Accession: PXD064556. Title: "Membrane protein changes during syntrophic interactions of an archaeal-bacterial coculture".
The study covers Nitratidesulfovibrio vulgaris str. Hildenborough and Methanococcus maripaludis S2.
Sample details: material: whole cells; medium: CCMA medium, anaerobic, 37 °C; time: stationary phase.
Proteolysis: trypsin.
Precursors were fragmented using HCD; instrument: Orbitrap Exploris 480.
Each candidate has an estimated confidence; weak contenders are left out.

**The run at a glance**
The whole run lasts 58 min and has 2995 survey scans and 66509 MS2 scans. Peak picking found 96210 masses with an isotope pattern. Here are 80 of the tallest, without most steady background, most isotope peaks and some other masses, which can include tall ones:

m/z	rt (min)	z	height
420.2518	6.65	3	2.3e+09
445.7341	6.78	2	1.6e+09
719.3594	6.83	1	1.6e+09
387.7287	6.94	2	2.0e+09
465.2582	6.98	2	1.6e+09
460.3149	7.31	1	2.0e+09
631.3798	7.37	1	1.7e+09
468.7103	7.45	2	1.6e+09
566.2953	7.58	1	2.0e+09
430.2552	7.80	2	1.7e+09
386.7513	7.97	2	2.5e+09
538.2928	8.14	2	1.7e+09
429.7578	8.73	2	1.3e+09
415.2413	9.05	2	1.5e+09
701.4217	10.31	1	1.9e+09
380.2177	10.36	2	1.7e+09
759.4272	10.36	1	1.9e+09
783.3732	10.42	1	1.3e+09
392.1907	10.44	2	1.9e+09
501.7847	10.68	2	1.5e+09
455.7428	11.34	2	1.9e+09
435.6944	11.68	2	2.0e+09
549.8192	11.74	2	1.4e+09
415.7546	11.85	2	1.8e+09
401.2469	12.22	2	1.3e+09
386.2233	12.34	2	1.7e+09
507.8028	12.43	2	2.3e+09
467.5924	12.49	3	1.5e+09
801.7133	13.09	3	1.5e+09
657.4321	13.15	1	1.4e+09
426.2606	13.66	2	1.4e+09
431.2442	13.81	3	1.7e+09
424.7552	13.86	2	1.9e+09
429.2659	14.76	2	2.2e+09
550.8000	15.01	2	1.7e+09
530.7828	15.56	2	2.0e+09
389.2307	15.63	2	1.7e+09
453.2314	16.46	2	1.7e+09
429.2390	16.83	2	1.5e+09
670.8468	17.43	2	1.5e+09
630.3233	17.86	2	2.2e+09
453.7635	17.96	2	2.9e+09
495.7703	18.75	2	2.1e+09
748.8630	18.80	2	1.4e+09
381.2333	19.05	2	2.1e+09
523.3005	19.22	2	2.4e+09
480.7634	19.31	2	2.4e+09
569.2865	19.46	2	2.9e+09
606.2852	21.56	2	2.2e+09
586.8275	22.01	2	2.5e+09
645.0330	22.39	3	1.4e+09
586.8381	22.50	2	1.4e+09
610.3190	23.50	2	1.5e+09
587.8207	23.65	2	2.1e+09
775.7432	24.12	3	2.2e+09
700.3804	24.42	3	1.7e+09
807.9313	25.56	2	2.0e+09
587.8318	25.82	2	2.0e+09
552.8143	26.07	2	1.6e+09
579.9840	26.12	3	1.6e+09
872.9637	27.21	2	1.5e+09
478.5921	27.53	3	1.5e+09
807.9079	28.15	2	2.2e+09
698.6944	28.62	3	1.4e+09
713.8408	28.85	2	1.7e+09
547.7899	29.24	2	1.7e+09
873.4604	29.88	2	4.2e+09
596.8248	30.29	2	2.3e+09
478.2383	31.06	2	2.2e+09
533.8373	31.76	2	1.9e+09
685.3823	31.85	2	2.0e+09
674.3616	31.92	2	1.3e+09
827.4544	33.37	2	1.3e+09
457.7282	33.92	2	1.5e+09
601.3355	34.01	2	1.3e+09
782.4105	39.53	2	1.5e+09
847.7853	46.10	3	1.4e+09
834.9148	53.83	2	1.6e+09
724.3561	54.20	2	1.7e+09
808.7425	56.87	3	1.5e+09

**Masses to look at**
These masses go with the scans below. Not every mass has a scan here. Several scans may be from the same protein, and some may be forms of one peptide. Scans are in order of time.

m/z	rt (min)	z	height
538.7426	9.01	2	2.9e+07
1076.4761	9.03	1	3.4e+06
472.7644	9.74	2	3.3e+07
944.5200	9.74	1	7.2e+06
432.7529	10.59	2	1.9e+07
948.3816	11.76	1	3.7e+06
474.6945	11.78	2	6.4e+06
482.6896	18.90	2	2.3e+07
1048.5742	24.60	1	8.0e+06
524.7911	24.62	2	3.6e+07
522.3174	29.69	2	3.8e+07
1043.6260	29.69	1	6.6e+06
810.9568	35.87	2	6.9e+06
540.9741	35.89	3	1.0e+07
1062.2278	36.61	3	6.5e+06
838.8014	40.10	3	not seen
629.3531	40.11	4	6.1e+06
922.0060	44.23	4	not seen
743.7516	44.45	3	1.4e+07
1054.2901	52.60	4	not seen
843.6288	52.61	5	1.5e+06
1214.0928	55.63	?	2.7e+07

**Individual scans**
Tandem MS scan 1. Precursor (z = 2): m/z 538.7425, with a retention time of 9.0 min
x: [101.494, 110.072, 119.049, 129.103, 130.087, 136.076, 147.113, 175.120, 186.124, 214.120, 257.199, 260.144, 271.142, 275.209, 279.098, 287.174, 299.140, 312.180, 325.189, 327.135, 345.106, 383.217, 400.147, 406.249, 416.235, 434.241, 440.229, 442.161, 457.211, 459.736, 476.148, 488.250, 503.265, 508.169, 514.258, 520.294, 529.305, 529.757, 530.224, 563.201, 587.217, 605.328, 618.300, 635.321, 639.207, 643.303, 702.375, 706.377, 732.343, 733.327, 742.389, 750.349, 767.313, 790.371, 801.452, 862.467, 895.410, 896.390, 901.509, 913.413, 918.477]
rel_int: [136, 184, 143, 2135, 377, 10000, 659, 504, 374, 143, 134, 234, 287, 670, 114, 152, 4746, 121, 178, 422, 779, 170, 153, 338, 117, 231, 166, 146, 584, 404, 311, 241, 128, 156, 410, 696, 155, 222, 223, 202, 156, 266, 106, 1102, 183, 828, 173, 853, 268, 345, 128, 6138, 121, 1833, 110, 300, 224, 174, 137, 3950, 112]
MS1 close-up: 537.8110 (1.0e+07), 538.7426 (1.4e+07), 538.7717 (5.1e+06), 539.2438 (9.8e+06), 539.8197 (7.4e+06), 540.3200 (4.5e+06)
Suggested sequence: YYDDNMKK
Conf.: almost certain, 99%
Source protein: Metallo-beta-lactamase family protein (DVU_1530, Q72BV4, Nitratidesulfovibrio vulgaris)
Peak labels:
mz,ion
147.113,y1
275.209,y2
406.249,y3
520.294,y4
635.321,y5
750.349,y6
913.413,y7
457.211,y7 2+
327.135,b2
442.161,b3
129.103,y1-H2O
130.087,y1-NH3
257.199,y2-H2O
503.265,y4-NH3
618.300,y5-NH3
732.343,y6-H2O
733.327,y6-NH3
895.410,y7-H2O
896.390,y7-NH3
299.140,a2
530.224,precursor-NH3 2+
260.144,MK internal
279.098,YD internal
345.106,DDN internal
476.148,DDNM internal
508.169,YDDN internal
136.076,Y immonium
Apparently also in the isolation window: TGKFEMAHR [z=2] - y1 175.120, b3 287.174, y2 312.180, y3 383.217, b4 434.241, y4 514.258, y5 643.303, y6 790.371

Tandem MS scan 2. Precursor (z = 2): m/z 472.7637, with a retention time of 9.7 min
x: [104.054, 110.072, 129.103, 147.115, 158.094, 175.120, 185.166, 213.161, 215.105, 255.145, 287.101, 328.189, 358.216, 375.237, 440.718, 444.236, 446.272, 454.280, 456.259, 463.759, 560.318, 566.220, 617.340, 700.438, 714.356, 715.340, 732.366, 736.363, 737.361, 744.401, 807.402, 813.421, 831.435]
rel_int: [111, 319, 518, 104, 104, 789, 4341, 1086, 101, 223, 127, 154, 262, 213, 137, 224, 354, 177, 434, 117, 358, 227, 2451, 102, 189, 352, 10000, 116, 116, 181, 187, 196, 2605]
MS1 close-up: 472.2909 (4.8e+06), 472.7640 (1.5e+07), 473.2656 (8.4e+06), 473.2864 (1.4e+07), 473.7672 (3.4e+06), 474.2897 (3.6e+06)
Suggested sequence: IVDGNATVR
Conf.: almost certain, 99%
Source protein: Metallo-beta-lactamase family protein (DVU_1530, Q72BV4, Nitratidesulfovibrio vulgaris)
Peak labels:
mz,ion
175.120,y1
375.237,y3
446.272,y4
560.318,y5
617.340,y6
732.366,y7
831.435,y8
213.161,b2
328.189,b3
158.094,y1-NH3
714.356,y7-H2O
715.340,y7-NH3
813.421,y8-H2O
185.166,a2
463.759,precursor-H2O 2+
215.105,VD internal
287.101,DGN internal

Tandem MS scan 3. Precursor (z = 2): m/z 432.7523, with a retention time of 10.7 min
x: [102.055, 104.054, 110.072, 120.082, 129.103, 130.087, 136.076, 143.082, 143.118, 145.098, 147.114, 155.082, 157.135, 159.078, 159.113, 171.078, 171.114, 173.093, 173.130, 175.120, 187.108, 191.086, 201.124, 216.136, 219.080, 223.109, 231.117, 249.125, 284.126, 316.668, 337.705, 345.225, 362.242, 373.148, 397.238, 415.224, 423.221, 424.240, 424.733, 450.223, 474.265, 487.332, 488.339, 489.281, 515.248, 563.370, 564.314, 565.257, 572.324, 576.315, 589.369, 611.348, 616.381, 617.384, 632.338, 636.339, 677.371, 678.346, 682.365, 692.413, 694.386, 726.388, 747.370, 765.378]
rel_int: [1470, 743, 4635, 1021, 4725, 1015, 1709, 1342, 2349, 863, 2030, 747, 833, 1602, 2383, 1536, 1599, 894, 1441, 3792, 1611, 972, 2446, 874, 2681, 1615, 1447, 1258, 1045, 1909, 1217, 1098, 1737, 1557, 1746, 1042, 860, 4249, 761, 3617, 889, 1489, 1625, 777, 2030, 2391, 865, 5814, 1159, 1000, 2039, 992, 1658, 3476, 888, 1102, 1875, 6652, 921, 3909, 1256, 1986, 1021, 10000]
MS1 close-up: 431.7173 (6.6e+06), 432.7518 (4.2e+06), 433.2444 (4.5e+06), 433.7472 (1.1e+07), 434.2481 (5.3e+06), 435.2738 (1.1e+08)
Suggested sequence: ATEIFRK
Conf.: almost certain, 99%
Source protein: Metallo-beta-lactamase family protein (DVU_1530, Q72BV4, Nitratidesulfovibrio vulgaris)
Peak labels:
mz,ion
147.114,y1
563.370,y4
692.413,y5
397.238,y6 2+
173.093,b2
415.224,b4
129.103,y1-H2O
130.087,y1-NH3
337.705,y5-H2O 2+
155.082,b2-H2O
284.126,b3-H2O
145.098,a2
424.240,precursor-NH3 2+
102.055,E immonium
120.082,F immonium

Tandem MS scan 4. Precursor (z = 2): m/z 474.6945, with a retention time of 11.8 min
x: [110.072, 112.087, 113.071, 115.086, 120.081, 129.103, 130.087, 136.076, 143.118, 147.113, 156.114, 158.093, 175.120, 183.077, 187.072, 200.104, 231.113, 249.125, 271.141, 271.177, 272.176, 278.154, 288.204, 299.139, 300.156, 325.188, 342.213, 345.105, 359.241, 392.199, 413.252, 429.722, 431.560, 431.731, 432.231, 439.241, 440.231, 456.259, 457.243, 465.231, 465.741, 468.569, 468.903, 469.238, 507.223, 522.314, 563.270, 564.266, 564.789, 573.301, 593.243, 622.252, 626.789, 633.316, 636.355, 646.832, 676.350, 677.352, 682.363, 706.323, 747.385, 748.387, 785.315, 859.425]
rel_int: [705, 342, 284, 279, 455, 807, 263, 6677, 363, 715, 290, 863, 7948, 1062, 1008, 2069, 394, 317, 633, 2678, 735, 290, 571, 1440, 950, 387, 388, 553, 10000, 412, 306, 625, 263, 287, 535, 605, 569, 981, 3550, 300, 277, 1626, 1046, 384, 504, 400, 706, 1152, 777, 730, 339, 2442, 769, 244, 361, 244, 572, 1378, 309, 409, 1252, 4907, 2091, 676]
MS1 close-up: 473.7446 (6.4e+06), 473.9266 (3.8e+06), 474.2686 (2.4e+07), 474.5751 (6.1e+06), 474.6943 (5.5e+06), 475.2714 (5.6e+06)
Compared with scan 1, the neutral mass is about 128.10 Da lighter. The peaks in common include scan 1's y1. Shifted by that mass: that scan's y3 to 278.154 (y2 here), y4 to 392.199 (y3 here), y5 to 507.223 (y4 here), y6 to 622.252 (y5 here), y7 to 785.315 (y6 here).
Suggested sequence: YYDDNMK
Conf.: almost certain, 99%
Source protein: Metallo-beta-lactamase family protein (DVU_1530, Q72BV4, Nitratidesulfovibrio vulgaris)
Peak labels:
mz,ion
147.113,y1
278.154,y2
392.199,y3
507.223,y4
622.252,y5
785.315,y6
129.103,y1-H2O
130.087,y1-NH3
299.139,a2
136.076,Y immonium

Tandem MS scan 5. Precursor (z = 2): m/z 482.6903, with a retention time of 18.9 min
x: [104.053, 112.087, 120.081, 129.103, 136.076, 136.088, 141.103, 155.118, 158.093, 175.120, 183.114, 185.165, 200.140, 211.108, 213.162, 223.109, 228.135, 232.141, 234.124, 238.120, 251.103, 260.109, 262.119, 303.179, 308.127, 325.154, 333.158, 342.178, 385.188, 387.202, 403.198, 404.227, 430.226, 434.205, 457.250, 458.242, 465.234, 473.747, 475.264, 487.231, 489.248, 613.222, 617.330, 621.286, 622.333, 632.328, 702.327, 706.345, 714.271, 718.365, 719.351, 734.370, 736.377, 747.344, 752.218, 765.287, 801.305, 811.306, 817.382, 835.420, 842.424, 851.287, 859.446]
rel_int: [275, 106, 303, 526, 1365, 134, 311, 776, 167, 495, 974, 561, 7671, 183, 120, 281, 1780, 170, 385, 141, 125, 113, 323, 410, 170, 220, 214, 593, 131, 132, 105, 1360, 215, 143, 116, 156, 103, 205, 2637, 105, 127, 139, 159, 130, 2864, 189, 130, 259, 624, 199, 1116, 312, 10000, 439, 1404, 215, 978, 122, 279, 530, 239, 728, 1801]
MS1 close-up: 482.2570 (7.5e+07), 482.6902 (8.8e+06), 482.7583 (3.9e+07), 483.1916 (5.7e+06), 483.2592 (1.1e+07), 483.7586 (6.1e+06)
Suggested sequence: YYDDNM[Oxidation]K
Conf.: about even, 60%
Source protein: Metallo-beta-lactamase family protein (DVU_1530, Q72BV4, Nitratidesulfovibrio vulgaris), if the peptide is right
Peak labels:
mz,ion
801.305,y6
129.103,y1-H2O
104.053,M immonium
136.076,Y immonium
Apparently also in the isolation window: NINFATAGR [z=2] - y1 175.120, b2 228.135, y2 232.141, y3 303.179, b3 342.178, y4 404.227, y5 475.264, b4 489.248, y6 622.333, y7 736.377

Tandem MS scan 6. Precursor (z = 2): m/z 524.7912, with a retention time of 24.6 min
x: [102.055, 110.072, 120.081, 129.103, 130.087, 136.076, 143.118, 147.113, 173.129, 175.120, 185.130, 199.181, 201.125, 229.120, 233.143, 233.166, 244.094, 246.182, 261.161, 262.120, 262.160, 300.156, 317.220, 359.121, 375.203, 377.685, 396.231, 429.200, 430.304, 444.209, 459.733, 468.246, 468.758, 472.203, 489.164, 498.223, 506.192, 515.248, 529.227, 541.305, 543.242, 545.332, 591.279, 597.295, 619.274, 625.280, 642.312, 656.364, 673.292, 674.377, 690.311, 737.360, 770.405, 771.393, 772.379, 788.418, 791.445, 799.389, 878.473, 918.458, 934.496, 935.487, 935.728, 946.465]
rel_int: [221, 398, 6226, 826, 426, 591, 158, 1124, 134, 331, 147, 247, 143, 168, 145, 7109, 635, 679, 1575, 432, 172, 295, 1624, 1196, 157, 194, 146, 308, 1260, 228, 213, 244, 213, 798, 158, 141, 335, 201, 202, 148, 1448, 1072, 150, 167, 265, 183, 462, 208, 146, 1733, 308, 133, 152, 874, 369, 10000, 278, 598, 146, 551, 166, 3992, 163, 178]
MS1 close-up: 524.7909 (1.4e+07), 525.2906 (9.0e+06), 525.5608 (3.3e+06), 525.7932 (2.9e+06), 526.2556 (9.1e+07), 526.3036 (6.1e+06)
Suggested sequence: LFNEDIAVK
Conf.: almost certain, 99%
Source protein: Metallo-beta-lactamase family protein (DVU_1530, Q72BV4, Nitratidesulfovibrio vulgaris)
Peak labels:
mz,ion
147.113,y1
246.182,y2
317.220,y3
430.304,y4
545.332,y5
674.377,y6
788.418,y7
935.487,y8
468.246,y8 2+
261.161,b2
375.203,b3
619.274,b5
129.103,y1-H2O
130.087,y1-NH3
656.364,y6-H2O
770.405,y7-H2O
771.393,y7-NH3
918.458,y8-NH3
459.733,y8-NH3 2+
233.166,a2
591.279,a5
185.130,IA internal
201.125,DI-CO internal
229.120,DI internal
244.094,NE internal
262.120,FN internal
300.156,DIA internal
359.121,NED internal
429.200,EDIA internal
472.203,NEDI internal
506.192,FNED internal
102.055,E immonium
120.081,F immonium

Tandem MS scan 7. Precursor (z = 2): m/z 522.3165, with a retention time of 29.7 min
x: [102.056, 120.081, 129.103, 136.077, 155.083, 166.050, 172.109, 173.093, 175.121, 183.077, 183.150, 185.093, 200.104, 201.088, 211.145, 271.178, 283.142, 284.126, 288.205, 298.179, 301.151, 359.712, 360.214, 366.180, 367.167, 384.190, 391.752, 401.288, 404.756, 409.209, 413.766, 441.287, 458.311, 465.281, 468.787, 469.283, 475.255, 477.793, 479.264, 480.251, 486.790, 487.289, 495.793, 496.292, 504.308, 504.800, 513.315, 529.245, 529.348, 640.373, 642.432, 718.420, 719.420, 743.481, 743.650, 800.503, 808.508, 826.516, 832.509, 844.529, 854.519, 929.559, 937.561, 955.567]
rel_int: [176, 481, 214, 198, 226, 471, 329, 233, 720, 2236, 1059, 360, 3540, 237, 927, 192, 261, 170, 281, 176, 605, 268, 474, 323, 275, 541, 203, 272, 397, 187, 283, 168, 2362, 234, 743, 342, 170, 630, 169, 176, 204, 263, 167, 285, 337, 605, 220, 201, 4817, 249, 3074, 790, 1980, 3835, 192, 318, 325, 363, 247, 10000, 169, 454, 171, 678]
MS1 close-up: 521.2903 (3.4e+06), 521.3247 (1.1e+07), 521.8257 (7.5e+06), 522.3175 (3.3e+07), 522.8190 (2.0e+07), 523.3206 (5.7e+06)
Suggested sequence: AQTTLAGLLR
Conf.: almost certain, 99%
Source protein: Metallo-beta-lactamase family protein (DVU_1530, Q72BV4, Nitratidesulfovibrio vulgaris)
Peak labels:
mz,ion
175.121,y1
288.205,y2
401.288,y3
458.311,y4
529.348,y5
642.432,y6
743.481,y7
844.529,y8
200.104,b2
301.151,b3
271.178,y2-NH3
441.287,y4-NH3
826.516,y8-H2O
413.766,y8-H2O 2+
955.567,y9-NH3
477.793,y9-H2O 2+
183.077,b2-NH3
283.142,b3-H2O
284.126,b3-NH3
384.190,b4-H2O
172.109,a2
513.315,precursor-H2O 2+

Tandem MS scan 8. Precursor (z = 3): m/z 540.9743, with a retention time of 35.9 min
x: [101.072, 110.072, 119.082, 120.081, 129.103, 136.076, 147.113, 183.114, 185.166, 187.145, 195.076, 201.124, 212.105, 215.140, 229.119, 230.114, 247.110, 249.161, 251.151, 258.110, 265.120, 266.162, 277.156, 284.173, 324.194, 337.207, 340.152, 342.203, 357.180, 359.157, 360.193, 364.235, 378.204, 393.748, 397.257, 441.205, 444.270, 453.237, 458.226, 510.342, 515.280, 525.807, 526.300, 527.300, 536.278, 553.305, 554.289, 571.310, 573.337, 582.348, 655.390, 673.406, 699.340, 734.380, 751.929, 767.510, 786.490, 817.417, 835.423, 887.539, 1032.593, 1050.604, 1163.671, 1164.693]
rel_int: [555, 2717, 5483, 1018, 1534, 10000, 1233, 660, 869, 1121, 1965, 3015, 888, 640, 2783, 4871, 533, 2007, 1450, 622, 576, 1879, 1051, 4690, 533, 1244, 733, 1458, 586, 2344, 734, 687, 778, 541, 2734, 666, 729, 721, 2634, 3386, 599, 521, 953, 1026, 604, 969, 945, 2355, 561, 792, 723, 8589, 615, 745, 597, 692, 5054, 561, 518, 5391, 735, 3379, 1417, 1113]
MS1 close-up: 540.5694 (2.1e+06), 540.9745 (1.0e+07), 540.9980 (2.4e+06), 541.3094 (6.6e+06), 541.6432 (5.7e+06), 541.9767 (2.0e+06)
Suggested sequence: TQEVLYTLYLLHK
Conf.: almost certain, 99%
Source protein: Metallo-beta-lactamase family protein (DVU_1530, Q72BV4, Nitratidesulfovibrio vulgaris)
Peak labels:
mz,ion
147.113,y1
284.173,y2
397.257,y3
510.342,y4
673.406,y5
337.207,y5 2+
786.490,y6
393.748,y6 2+
887.539,y7
444.270,y7 2+
1050.604,y8
525.807,y8 2+
582.348,y9 2+
230.114,b2
359.157,b3
458.226,b4
571.310,b5
734.380,b6
835.423,b7
129.103,y1-H2O
266.162,y2-H2O
1032.593,y8-H2O
573.337,y9-H2O 2+
212.105,b2-H2O
553.305,b5-H2O
554.289,b5-NH3
817.417,b7-H2O
187.145,TL-CO internal
201.124,EV-CO internal
215.140,TL internal
229.119,EV internal
247.110,YT-H2O internal
249.161,LY-CO internal
251.151,LH internal
258.110,QE internal
265.120,YT internal
277.156,LY internal
324.194,EVL-H2O internal
342.203,EVL internal
357.180,QEV internal
360.193,LYT-H2O internal
364.235,LLH internal
378.204,LYT internal
527.300,YLLH internal
101.072,Q immonium
110.072,H immonium
136.076,Y immonium

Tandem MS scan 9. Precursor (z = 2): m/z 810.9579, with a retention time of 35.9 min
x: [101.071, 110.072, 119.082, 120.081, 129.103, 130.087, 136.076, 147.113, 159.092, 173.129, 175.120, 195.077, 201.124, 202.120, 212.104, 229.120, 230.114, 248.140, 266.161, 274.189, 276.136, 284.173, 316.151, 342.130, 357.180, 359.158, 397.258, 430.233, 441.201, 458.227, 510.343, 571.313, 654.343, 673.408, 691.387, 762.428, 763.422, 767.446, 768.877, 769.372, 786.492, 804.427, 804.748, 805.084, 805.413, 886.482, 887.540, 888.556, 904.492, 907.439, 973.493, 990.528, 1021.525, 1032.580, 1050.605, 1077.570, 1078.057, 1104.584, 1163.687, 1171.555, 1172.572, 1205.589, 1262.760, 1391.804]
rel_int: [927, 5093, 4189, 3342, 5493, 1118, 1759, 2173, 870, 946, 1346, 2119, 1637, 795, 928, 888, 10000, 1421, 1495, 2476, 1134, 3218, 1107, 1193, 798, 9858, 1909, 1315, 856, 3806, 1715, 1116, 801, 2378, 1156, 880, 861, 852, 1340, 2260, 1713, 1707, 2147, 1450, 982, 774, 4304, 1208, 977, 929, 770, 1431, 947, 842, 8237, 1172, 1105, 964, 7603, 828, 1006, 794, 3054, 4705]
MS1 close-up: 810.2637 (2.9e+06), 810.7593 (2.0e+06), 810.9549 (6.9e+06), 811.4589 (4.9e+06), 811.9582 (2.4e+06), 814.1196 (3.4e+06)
Same neutral mass as scan 8, at another charge and at about the same time. Shared peaks include scan 8's y1, y2, y3, y4, y5, y6, y7 and y8.
Suggested sequence: TQEVLYTLYLLHK
Conf.: almost certain, 99%
Source protein: Metallo-beta-lactamase family protein (DVU_1530, Q72BV4, Nitratidesulfovibrio vulgaris)
Peak labels:
mz,ion
147.113,y1
284.173,y2
397.258,y3
510.343,y4
673.408,y5
786.492,y6
887.540,y7
1050.605,y8
1163.687,y9
1262.760,y10
1391.804,y11
230.114,b2
359.158,b3
458.227,b4
571.313,b5
129.103,y1-H2O
130.087,y1-NH3
266.161,y2-H2O
212.104,b2-H2O
342.130,b3-NH3
441.201,b4-NH3
202.120,a2
430.233,a4
201.124,EV-CO internal
229.120,EV internal
357.180,QEV internal
101.071,Q immonium
110.072,H immonium
136.076,Y immonium

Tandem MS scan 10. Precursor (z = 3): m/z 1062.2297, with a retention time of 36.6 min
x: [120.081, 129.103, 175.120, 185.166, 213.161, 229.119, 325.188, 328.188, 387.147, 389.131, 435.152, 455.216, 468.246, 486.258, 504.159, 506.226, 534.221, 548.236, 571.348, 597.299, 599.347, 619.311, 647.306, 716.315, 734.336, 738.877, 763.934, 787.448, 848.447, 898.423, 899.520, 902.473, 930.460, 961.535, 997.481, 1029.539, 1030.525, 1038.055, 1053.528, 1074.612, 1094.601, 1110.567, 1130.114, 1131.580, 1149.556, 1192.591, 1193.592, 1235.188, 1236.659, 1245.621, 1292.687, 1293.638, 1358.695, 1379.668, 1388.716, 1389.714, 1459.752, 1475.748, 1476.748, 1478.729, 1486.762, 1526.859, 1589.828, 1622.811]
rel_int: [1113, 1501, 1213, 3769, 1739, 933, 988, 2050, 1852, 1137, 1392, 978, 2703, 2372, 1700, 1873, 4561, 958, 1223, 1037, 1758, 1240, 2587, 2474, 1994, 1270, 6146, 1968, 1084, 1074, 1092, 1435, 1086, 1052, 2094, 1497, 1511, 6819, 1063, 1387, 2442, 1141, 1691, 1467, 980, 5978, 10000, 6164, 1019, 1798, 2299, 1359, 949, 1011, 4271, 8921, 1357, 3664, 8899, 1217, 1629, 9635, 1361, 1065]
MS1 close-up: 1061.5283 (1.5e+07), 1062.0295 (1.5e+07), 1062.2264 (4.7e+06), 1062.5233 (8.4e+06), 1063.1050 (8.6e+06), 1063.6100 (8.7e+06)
Suggested sequence: LVDSGEDPLALPNLKYTLNTQDSQALNVR
Conf.: almost certain, 99%
Source protein: Metallo-beta-lactamase family protein (DVU_1530, Q72BV4, Nitratidesulfovibrio vulgaris)
Peak labels:
mz,ion
175.120,y1
787.448,y7
902.473,y8
1030.525,y9
1131.580,y10
1245.621,y11
1358.695,y12
1459.752,y13
1622.811,y14
1038.055,y18 2+
1094.601,y19 2+
1130.114,y20 2+
1235.188,y22 2+
1292.687,y23 2+
1486.762,y27 2+
213.161,b2
328.188,b3
716.315,b7
997.481,b10
1110.567,b11
1029.539,y18-NH3 2+
961.535,b18-H2O 2+
185.166,a2
325.188,LPN internal
389.131,DSGE internal
455.216,EDPL internal
Apparently also in the isolation window: GDVDFISPVPVQDYDQLSK [z=2] - b5 534.221, b6 647.306, b7 734.336, b9 930.460, y10 1192.591, y12 1388.716, y13 1475.748

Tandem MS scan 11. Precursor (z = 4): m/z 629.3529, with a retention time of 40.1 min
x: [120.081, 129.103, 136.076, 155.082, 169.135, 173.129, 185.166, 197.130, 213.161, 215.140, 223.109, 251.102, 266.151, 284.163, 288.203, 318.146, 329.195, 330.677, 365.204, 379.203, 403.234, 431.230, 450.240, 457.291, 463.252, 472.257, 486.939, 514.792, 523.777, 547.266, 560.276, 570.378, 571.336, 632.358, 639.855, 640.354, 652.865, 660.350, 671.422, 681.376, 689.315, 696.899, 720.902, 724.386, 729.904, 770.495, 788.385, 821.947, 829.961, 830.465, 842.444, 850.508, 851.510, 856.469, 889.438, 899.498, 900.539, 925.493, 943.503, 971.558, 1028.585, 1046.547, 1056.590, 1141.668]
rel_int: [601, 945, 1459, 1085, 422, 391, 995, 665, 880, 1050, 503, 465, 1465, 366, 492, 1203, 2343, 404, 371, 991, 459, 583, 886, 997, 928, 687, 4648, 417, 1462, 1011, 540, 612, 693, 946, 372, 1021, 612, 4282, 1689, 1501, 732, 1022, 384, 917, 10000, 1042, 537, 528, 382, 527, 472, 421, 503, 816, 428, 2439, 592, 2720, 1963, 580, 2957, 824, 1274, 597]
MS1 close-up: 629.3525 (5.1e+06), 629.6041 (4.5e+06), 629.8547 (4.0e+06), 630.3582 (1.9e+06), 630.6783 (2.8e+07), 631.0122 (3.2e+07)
Suggested sequence: ERFNLPVSIPGYLEEVTLKPGR
Conf.: almost certain, 99%
Source protein: Metallo-beta-lactamase family protein (DVU_1530, Q72BV4, Nitratidesulfovibrio vulgaris)
Peak labels:
mz,ion
329.195,y3
457.291,y4
570.378,y5
671.422,y6
770.495,y7
1028.585,y9
514.792,y9 2+
1141.668,y10
571.336,y10 2+
652.865,y11 2+
681.376,y12 2+
729.904,y13 2+
486.939,y13 3+
829.961,y15 2+
547.266,b4
660.350,b5
330.677,b5 2+
379.203,b6 2+
856.469,b7
943.503,b8
472.257,b8 2+
1056.590,b9
720.902,y13-H2O 2+
925.493,b8-H2O
463.252,b8-H2O 2+
632.358,a5
155.082,PG internal
169.135,PV-CO internal
197.130,PV internal
215.140,TL internal
266.151,PVS-H2O internal
284.163,PVS internal
318.146,PGY internal
431.230,IPGY internal
560.276,PGYLE internal
689.315,PGYLEE internal
120.081,F immonium
136.076,Y immonium
830.465,y15 2+ M+1

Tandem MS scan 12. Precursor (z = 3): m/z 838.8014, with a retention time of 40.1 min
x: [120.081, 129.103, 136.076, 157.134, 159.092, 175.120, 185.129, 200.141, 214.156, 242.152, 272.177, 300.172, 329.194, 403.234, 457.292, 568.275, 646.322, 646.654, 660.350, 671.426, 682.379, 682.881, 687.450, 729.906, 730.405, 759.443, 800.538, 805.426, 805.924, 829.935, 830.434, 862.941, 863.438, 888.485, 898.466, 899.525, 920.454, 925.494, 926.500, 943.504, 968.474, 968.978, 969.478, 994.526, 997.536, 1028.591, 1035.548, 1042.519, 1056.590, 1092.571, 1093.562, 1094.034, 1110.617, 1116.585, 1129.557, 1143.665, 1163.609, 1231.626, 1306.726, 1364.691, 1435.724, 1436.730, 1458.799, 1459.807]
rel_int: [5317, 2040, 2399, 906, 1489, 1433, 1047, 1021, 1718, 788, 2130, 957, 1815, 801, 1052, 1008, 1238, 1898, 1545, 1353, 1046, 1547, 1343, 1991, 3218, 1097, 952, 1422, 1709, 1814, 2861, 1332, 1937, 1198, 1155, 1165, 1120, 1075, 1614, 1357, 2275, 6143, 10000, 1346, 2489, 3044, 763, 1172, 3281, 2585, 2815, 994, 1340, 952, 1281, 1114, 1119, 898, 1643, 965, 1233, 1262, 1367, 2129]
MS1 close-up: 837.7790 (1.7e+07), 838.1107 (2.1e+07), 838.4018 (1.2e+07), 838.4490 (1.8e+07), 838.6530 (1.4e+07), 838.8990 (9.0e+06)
The same neutral mass as scan 11, in a different charge state and at about the same time. Recurring here: scan 11's b5, b8, b9, y3, y4, y6, y9 and y13 2+.
Suggested sequence: ERFNLPVSIPGYLEEVTLKPGR
Conf.: highly likely, 90%
Source protein: Metallo-beta-lactamase family protein (DVU_1530, Q72BV4, Nitratidesulfovibrio vulgaris)
Peak labels:
mz,ion
175.120,y1
329.194,y3
457.292,y4
671.426,y6
899.525,y8
1028.591,y9
1458.799,y13
729.906,y13 2+
660.350,b5
943.504,b8
1056.590,b9
925.494,b8-H2O
120.081,F immonium
136.076,Y immonium
730.405,y13 2+ M+1
1459.807,y13 M+1
Apparently also in the isolation window: QIASNAGFEGSIVVER [z=2] - b2 242.152, y3 403.234, y7 759.443, y8 888.485, y9 1035.548, y10 1092.571, y11 1163.609, y13 1364.691, y14 1435.724

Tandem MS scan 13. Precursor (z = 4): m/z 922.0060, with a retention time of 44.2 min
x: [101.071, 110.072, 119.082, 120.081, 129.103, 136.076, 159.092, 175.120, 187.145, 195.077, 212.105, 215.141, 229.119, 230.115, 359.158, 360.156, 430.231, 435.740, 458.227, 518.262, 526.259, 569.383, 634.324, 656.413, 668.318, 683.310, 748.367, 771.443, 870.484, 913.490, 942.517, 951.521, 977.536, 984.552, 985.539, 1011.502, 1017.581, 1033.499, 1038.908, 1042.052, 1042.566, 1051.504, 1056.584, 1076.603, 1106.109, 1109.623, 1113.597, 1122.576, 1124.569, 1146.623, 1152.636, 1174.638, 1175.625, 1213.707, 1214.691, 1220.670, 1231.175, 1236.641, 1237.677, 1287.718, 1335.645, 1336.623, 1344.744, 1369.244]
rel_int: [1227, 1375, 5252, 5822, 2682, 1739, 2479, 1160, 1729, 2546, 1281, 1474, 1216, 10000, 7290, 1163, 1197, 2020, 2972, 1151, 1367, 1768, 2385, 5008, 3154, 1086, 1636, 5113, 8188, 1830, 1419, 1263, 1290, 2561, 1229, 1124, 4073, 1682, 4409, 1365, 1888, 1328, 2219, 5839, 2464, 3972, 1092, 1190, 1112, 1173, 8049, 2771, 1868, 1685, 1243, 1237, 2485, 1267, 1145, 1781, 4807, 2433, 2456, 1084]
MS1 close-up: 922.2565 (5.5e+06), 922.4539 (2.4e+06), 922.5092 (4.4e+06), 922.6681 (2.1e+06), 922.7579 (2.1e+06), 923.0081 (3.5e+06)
Compared with scan 9, the neutral mass is about 2064.09 Da heavier. The peaks in common include that scan's b2, b3 and b4.
Suggested sequence: TQEVLYTLYLLHKEGRLPADMPVFVDSPLAIR
Conf.: almost certain, 99%
Source protein: Metallo-beta-lactamase family protein (DVU_1530, Q72BV4, Nitratidesulfovibrio vulgaris)
Peak labels:
mz,ion
175.120,y1
569.383,y5
656.413,y6
771.443,y7
1017.581,y9
1213.707,y11
1344.744,y12
977.536,y18 2+
1042.052,y19 2+
1106.109,y20 2+
1174.638,y21 2+
1231.175,y22 2+
1287.718,y23 2+
1369.244,y24 2+
984.552,y26 3+
1038.908,y27 3+
1076.603,y28 3+
1109.623,y29 3+
1152.636,y30 3+
230.115,b2
359.158,b3
458.227,b4
1236.641,b21 2+
212.105,b2-H2O
430.231,a4
187.145,TL-CO internal
215.141,TL internal
229.119,EV internal
101.071,Q immonium
110.072,H immonium
120.081,F immonium
136.076,Y immonium

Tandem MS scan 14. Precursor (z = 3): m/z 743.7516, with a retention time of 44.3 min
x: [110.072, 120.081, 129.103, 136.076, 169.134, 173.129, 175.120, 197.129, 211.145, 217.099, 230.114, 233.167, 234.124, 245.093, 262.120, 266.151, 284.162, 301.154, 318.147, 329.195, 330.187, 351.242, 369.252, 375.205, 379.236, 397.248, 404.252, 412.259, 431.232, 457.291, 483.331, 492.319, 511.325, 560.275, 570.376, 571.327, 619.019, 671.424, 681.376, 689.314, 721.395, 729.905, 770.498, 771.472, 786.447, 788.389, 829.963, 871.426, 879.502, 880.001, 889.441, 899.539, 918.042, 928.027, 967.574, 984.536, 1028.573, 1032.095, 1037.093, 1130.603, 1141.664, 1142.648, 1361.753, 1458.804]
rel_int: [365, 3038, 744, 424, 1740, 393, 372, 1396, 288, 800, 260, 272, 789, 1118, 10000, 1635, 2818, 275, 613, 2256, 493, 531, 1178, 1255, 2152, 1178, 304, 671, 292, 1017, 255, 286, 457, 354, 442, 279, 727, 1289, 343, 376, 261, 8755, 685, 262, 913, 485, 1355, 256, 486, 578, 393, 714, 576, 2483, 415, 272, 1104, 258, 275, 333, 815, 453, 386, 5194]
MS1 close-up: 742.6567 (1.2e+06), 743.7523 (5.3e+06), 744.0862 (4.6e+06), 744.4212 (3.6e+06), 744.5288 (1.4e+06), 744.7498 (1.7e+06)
Compared with scan 12, the neutral mass is about 285.15 Da lighter. Recurring here: scan 12's y1, y3, y4, y6, y8, y9, y13 and y13 2+. Moved by the same mass: scan 12's b5 to 375.205 (b3 here).
Suggested sequence: FNLPVSIPGYLEEVTLKPGR
Conf.: almost certain, 99%
Source protein: Metallo-beta-lactamase family protein (DVU_1530, Q72BV4, Nitratidesulfovibrio vulgaris)
Peak labels:
mz,ion
175.120,y1
329.195,y3
457.291,y4
570.376,y5
671.424,y6
770.498,y7
899.539,y8
1028.573,y9
1141.664,y10
1361.753,y12
681.376,y12 2+
1458.804,y13
729.905,y13 2+
786.447,y14 2+
829.963,y15 2+
879.502,y16 2+
928.027,y17 2+
619.019,y17 3+
262.120,b2
375.205,b3
571.327,b5
721.395,y13-NH3 2+
245.093,b2-NH3
234.124,a2
169.134,PV-CO internal
197.129,PV internal
211.145,LP internal
266.151,PVS-H2O internal
284.162,PVS internal
318.147,PGY internal
397.248,LPVS internal
431.232,IPGY internal
560.275,PGYLE internal
689.314,PGYLEE internal
120.081,F immonium
136.076,Y immonium
880.001,y16 2+ M+1

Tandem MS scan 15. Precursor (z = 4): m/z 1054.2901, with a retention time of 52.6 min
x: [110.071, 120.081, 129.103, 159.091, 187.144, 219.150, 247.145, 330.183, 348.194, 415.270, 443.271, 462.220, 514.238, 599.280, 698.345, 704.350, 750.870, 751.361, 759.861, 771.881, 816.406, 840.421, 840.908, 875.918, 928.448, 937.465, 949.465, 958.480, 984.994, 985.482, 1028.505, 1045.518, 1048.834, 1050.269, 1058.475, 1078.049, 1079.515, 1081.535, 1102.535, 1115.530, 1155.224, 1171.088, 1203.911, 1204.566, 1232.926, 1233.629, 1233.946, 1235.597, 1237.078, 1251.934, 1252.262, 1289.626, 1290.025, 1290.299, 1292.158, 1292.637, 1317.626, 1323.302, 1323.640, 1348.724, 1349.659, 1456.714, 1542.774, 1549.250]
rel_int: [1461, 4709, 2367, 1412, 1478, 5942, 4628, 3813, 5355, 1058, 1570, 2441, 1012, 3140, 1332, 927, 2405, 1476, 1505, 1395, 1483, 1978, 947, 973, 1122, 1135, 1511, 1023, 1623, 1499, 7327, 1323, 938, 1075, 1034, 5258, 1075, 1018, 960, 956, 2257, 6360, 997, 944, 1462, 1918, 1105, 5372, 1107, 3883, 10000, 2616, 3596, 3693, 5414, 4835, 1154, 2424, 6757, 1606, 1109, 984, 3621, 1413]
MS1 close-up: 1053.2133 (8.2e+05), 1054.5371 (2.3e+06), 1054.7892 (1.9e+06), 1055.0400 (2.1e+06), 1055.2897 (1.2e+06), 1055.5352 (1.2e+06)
Suggested sequence: VFTIGSFSAHAGQSQILEWVSAFAHPQMEVFLVHGEEK
Conf.: highly likely, 90%
Source protein: Metallo-beta-lactamase family protein (DVU_1530, Q72BV4, Nitratidesulfovibrio vulgaris)
Peak labels:
mz,ion
462.220,y4
599.280,y5
698.345,y6
958.480,y8
1317.626,y11
1542.774,y13
771.881,y13 2+
840.421,y14 2+
875.918,y15 2+
949.465,y16 2+
984.994,y17 2+
1028.505,y18 2+
1078.049,y19 2+
1171.088,y20 2+
1235.597,y21 2+
1292.158,y22 2+
1203.911,y32 3+
1232.926,y33 3+
1251.934,y34 3+
1289.626,y35 3+
1323.302,y36 3+
247.145,b2
348.194,b3
759.861,b15 2+
816.406,b16 2+
937.465,b18 2+
129.103,y1-H2O
330.183,b3-H2O
443.271,b4-H2O
750.870,b15-H2O 2+
751.361,b15-NH3 2+
219.150,a2
110.071,H immonium
120.081,F immonium
159.091,W immonium
1252.262,y34 3+ M+1
1323.640,y36 3+ M+1

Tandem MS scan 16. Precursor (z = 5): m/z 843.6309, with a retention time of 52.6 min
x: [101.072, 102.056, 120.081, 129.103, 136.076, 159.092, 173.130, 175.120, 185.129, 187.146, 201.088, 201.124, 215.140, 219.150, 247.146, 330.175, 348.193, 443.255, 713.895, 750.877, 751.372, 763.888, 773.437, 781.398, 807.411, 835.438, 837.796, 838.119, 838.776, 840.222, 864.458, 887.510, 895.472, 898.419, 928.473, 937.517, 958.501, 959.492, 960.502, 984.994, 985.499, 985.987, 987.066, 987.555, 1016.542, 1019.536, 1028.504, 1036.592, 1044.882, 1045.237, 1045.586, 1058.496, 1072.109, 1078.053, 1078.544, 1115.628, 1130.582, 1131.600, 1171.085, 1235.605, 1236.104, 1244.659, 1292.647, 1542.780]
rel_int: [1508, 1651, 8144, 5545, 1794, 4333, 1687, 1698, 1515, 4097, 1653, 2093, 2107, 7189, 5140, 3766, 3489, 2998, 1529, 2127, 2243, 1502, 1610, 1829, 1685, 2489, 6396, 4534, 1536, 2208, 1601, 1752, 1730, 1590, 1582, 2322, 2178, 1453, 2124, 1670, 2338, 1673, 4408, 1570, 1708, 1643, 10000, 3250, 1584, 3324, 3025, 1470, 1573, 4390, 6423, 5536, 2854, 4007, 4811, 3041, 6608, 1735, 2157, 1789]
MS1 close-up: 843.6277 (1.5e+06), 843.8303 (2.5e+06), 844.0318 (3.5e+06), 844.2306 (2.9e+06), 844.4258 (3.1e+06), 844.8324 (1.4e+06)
The same neutral mass as scan 15, at another charge and at about the same time. Recurring here: that scan's b3, y8, y13, y17 2+, y18 2+, y19 2+, y20 2+ and y21 2+.
Suggested sequence: VFTIGSFSAHAGQSQILEWVSAFAHPQMEVFLVHGEEK
Conf.: about even, 60%
Source protein: Metallo-beta-lactamase family protein (DVU_1530, Q72BV4, Nitratidesulfovibrio vulgaris), if the peptide is right
Peak labels:
mz,ion
958.501,y8
1542.780,y13
984.994,y17 2+
1028.504,y18 2+
1078.053,y19 2+
1171.085,y20 2+
1235.605,y21 2+
247.146,b2
348.193,b3
129.103,y1-H2O
330.175,b3-H2O
750.877,b15-H2O 2+
751.372,b15-NH3 2+
807.411,b16-H2O 2+
864.458,b17-NH3 2+
928.473,b18-H2O 2+
219.150,a2
840.222,precursor-NH3 5+
101.072,Q immonium
102.056,E immonium
120.081,F immonium
159.092,W immonium
985.499,y17 2+ M+1
1236.104,y21 2+ M+1

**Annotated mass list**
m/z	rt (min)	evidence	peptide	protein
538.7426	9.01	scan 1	YYDDNMKK	Metallo-beta-lactamase family protein (Q72BV4)
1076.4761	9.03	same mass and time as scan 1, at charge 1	YYDDNMKK	Metallo-beta-lactamase family protein (Q72BV4)
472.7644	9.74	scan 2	IVDGNATVR	Metallo-beta-lactamase family protein (Q72BV4)
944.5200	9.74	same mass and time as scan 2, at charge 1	IVDGNATVR	Metallo-beta-lactamase family protein (Q72BV4)
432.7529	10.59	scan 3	ATEIFRK	Metallo-beta-lactamase family protein (Q72BV4)
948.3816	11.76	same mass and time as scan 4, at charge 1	YYDDNMK	Metallo-beta-lactamase family protein (Q72BV4)
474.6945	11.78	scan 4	YYDDNMK	Metallo-beta-lactamase family protein (Q72BV4)
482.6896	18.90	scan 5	YYDDNM[Oxidation]K (uncertain)	Metallo-beta-lactamase family protein (Q72BV4), if the peptide is right
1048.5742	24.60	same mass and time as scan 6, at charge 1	LFNEDIAVK	Metallo-beta-lactamase family protein (Q72BV4)
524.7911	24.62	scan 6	LFNEDIAVK	Metallo-beta-lactamase family protein (Q72BV4)
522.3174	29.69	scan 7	AQTTLAGLLR	Metallo-beta-lactamase family protein (Q72BV4)
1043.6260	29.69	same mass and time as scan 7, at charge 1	AQTTLAGLLR	Metallo-beta-lactamase family protein (Q72BV4)
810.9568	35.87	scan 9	TQEVLYTLYLLHK	Metallo-beta-lactamase family protein (Q72BV4)
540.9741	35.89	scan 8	TQEVLYTLYLLHK	Metallo-beta-lactamase family protein (Q72BV4)
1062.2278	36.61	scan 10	LVDSGEDPLALPNLKYTLNTQDSQALNVR	Metallo-beta-lactamase family protein (Q72BV4)
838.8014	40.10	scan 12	ERFNLPVSIPGYLEEVTLKPGR	Metallo-beta-lactamase family protein (Q72BV4)
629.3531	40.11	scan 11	ERFNLPVSIPGYLEEVTLKPGR	Metallo-beta-lactamase family protein (Q72BV4)
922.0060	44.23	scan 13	TQEVLYTLYLLHKEGRLPADMPVFVDSPLAIR	Metallo-beta-lactamase family protein (Q72BV4)
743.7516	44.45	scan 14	FNLPVSIPGYLEEVTLKPGR	Metallo-beta-lactamase family protein (Q72BV4)
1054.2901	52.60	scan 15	VFTIGSFSAHAGQSQILEWVSAFAHPQMEVFLVHGEEK	Metallo-beta-lactamase family protein (Q72BV4)
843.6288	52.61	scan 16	VFTIGSFSAHAGQSQILEWVSAFAHPQMEVFLVHGEEK (uncertain)	Metallo-beta-lactamase family protein (Q72BV4), if the peptide is right
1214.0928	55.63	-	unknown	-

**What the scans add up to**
- Scans 1, 2, 3, 4, 6, 7, 8, 9, 10, 11, 12, 13, 14 and 15: 12 peptides of Metallo-beta-lactamase family protein (DVU_1530, Q72BV4, Nitratidesulfovibrio vulgaris). These scans cover residues 254-292, 296-332, 380-397 and 400-469 of its 536 residues. Scans 5 and 16 may belong here too.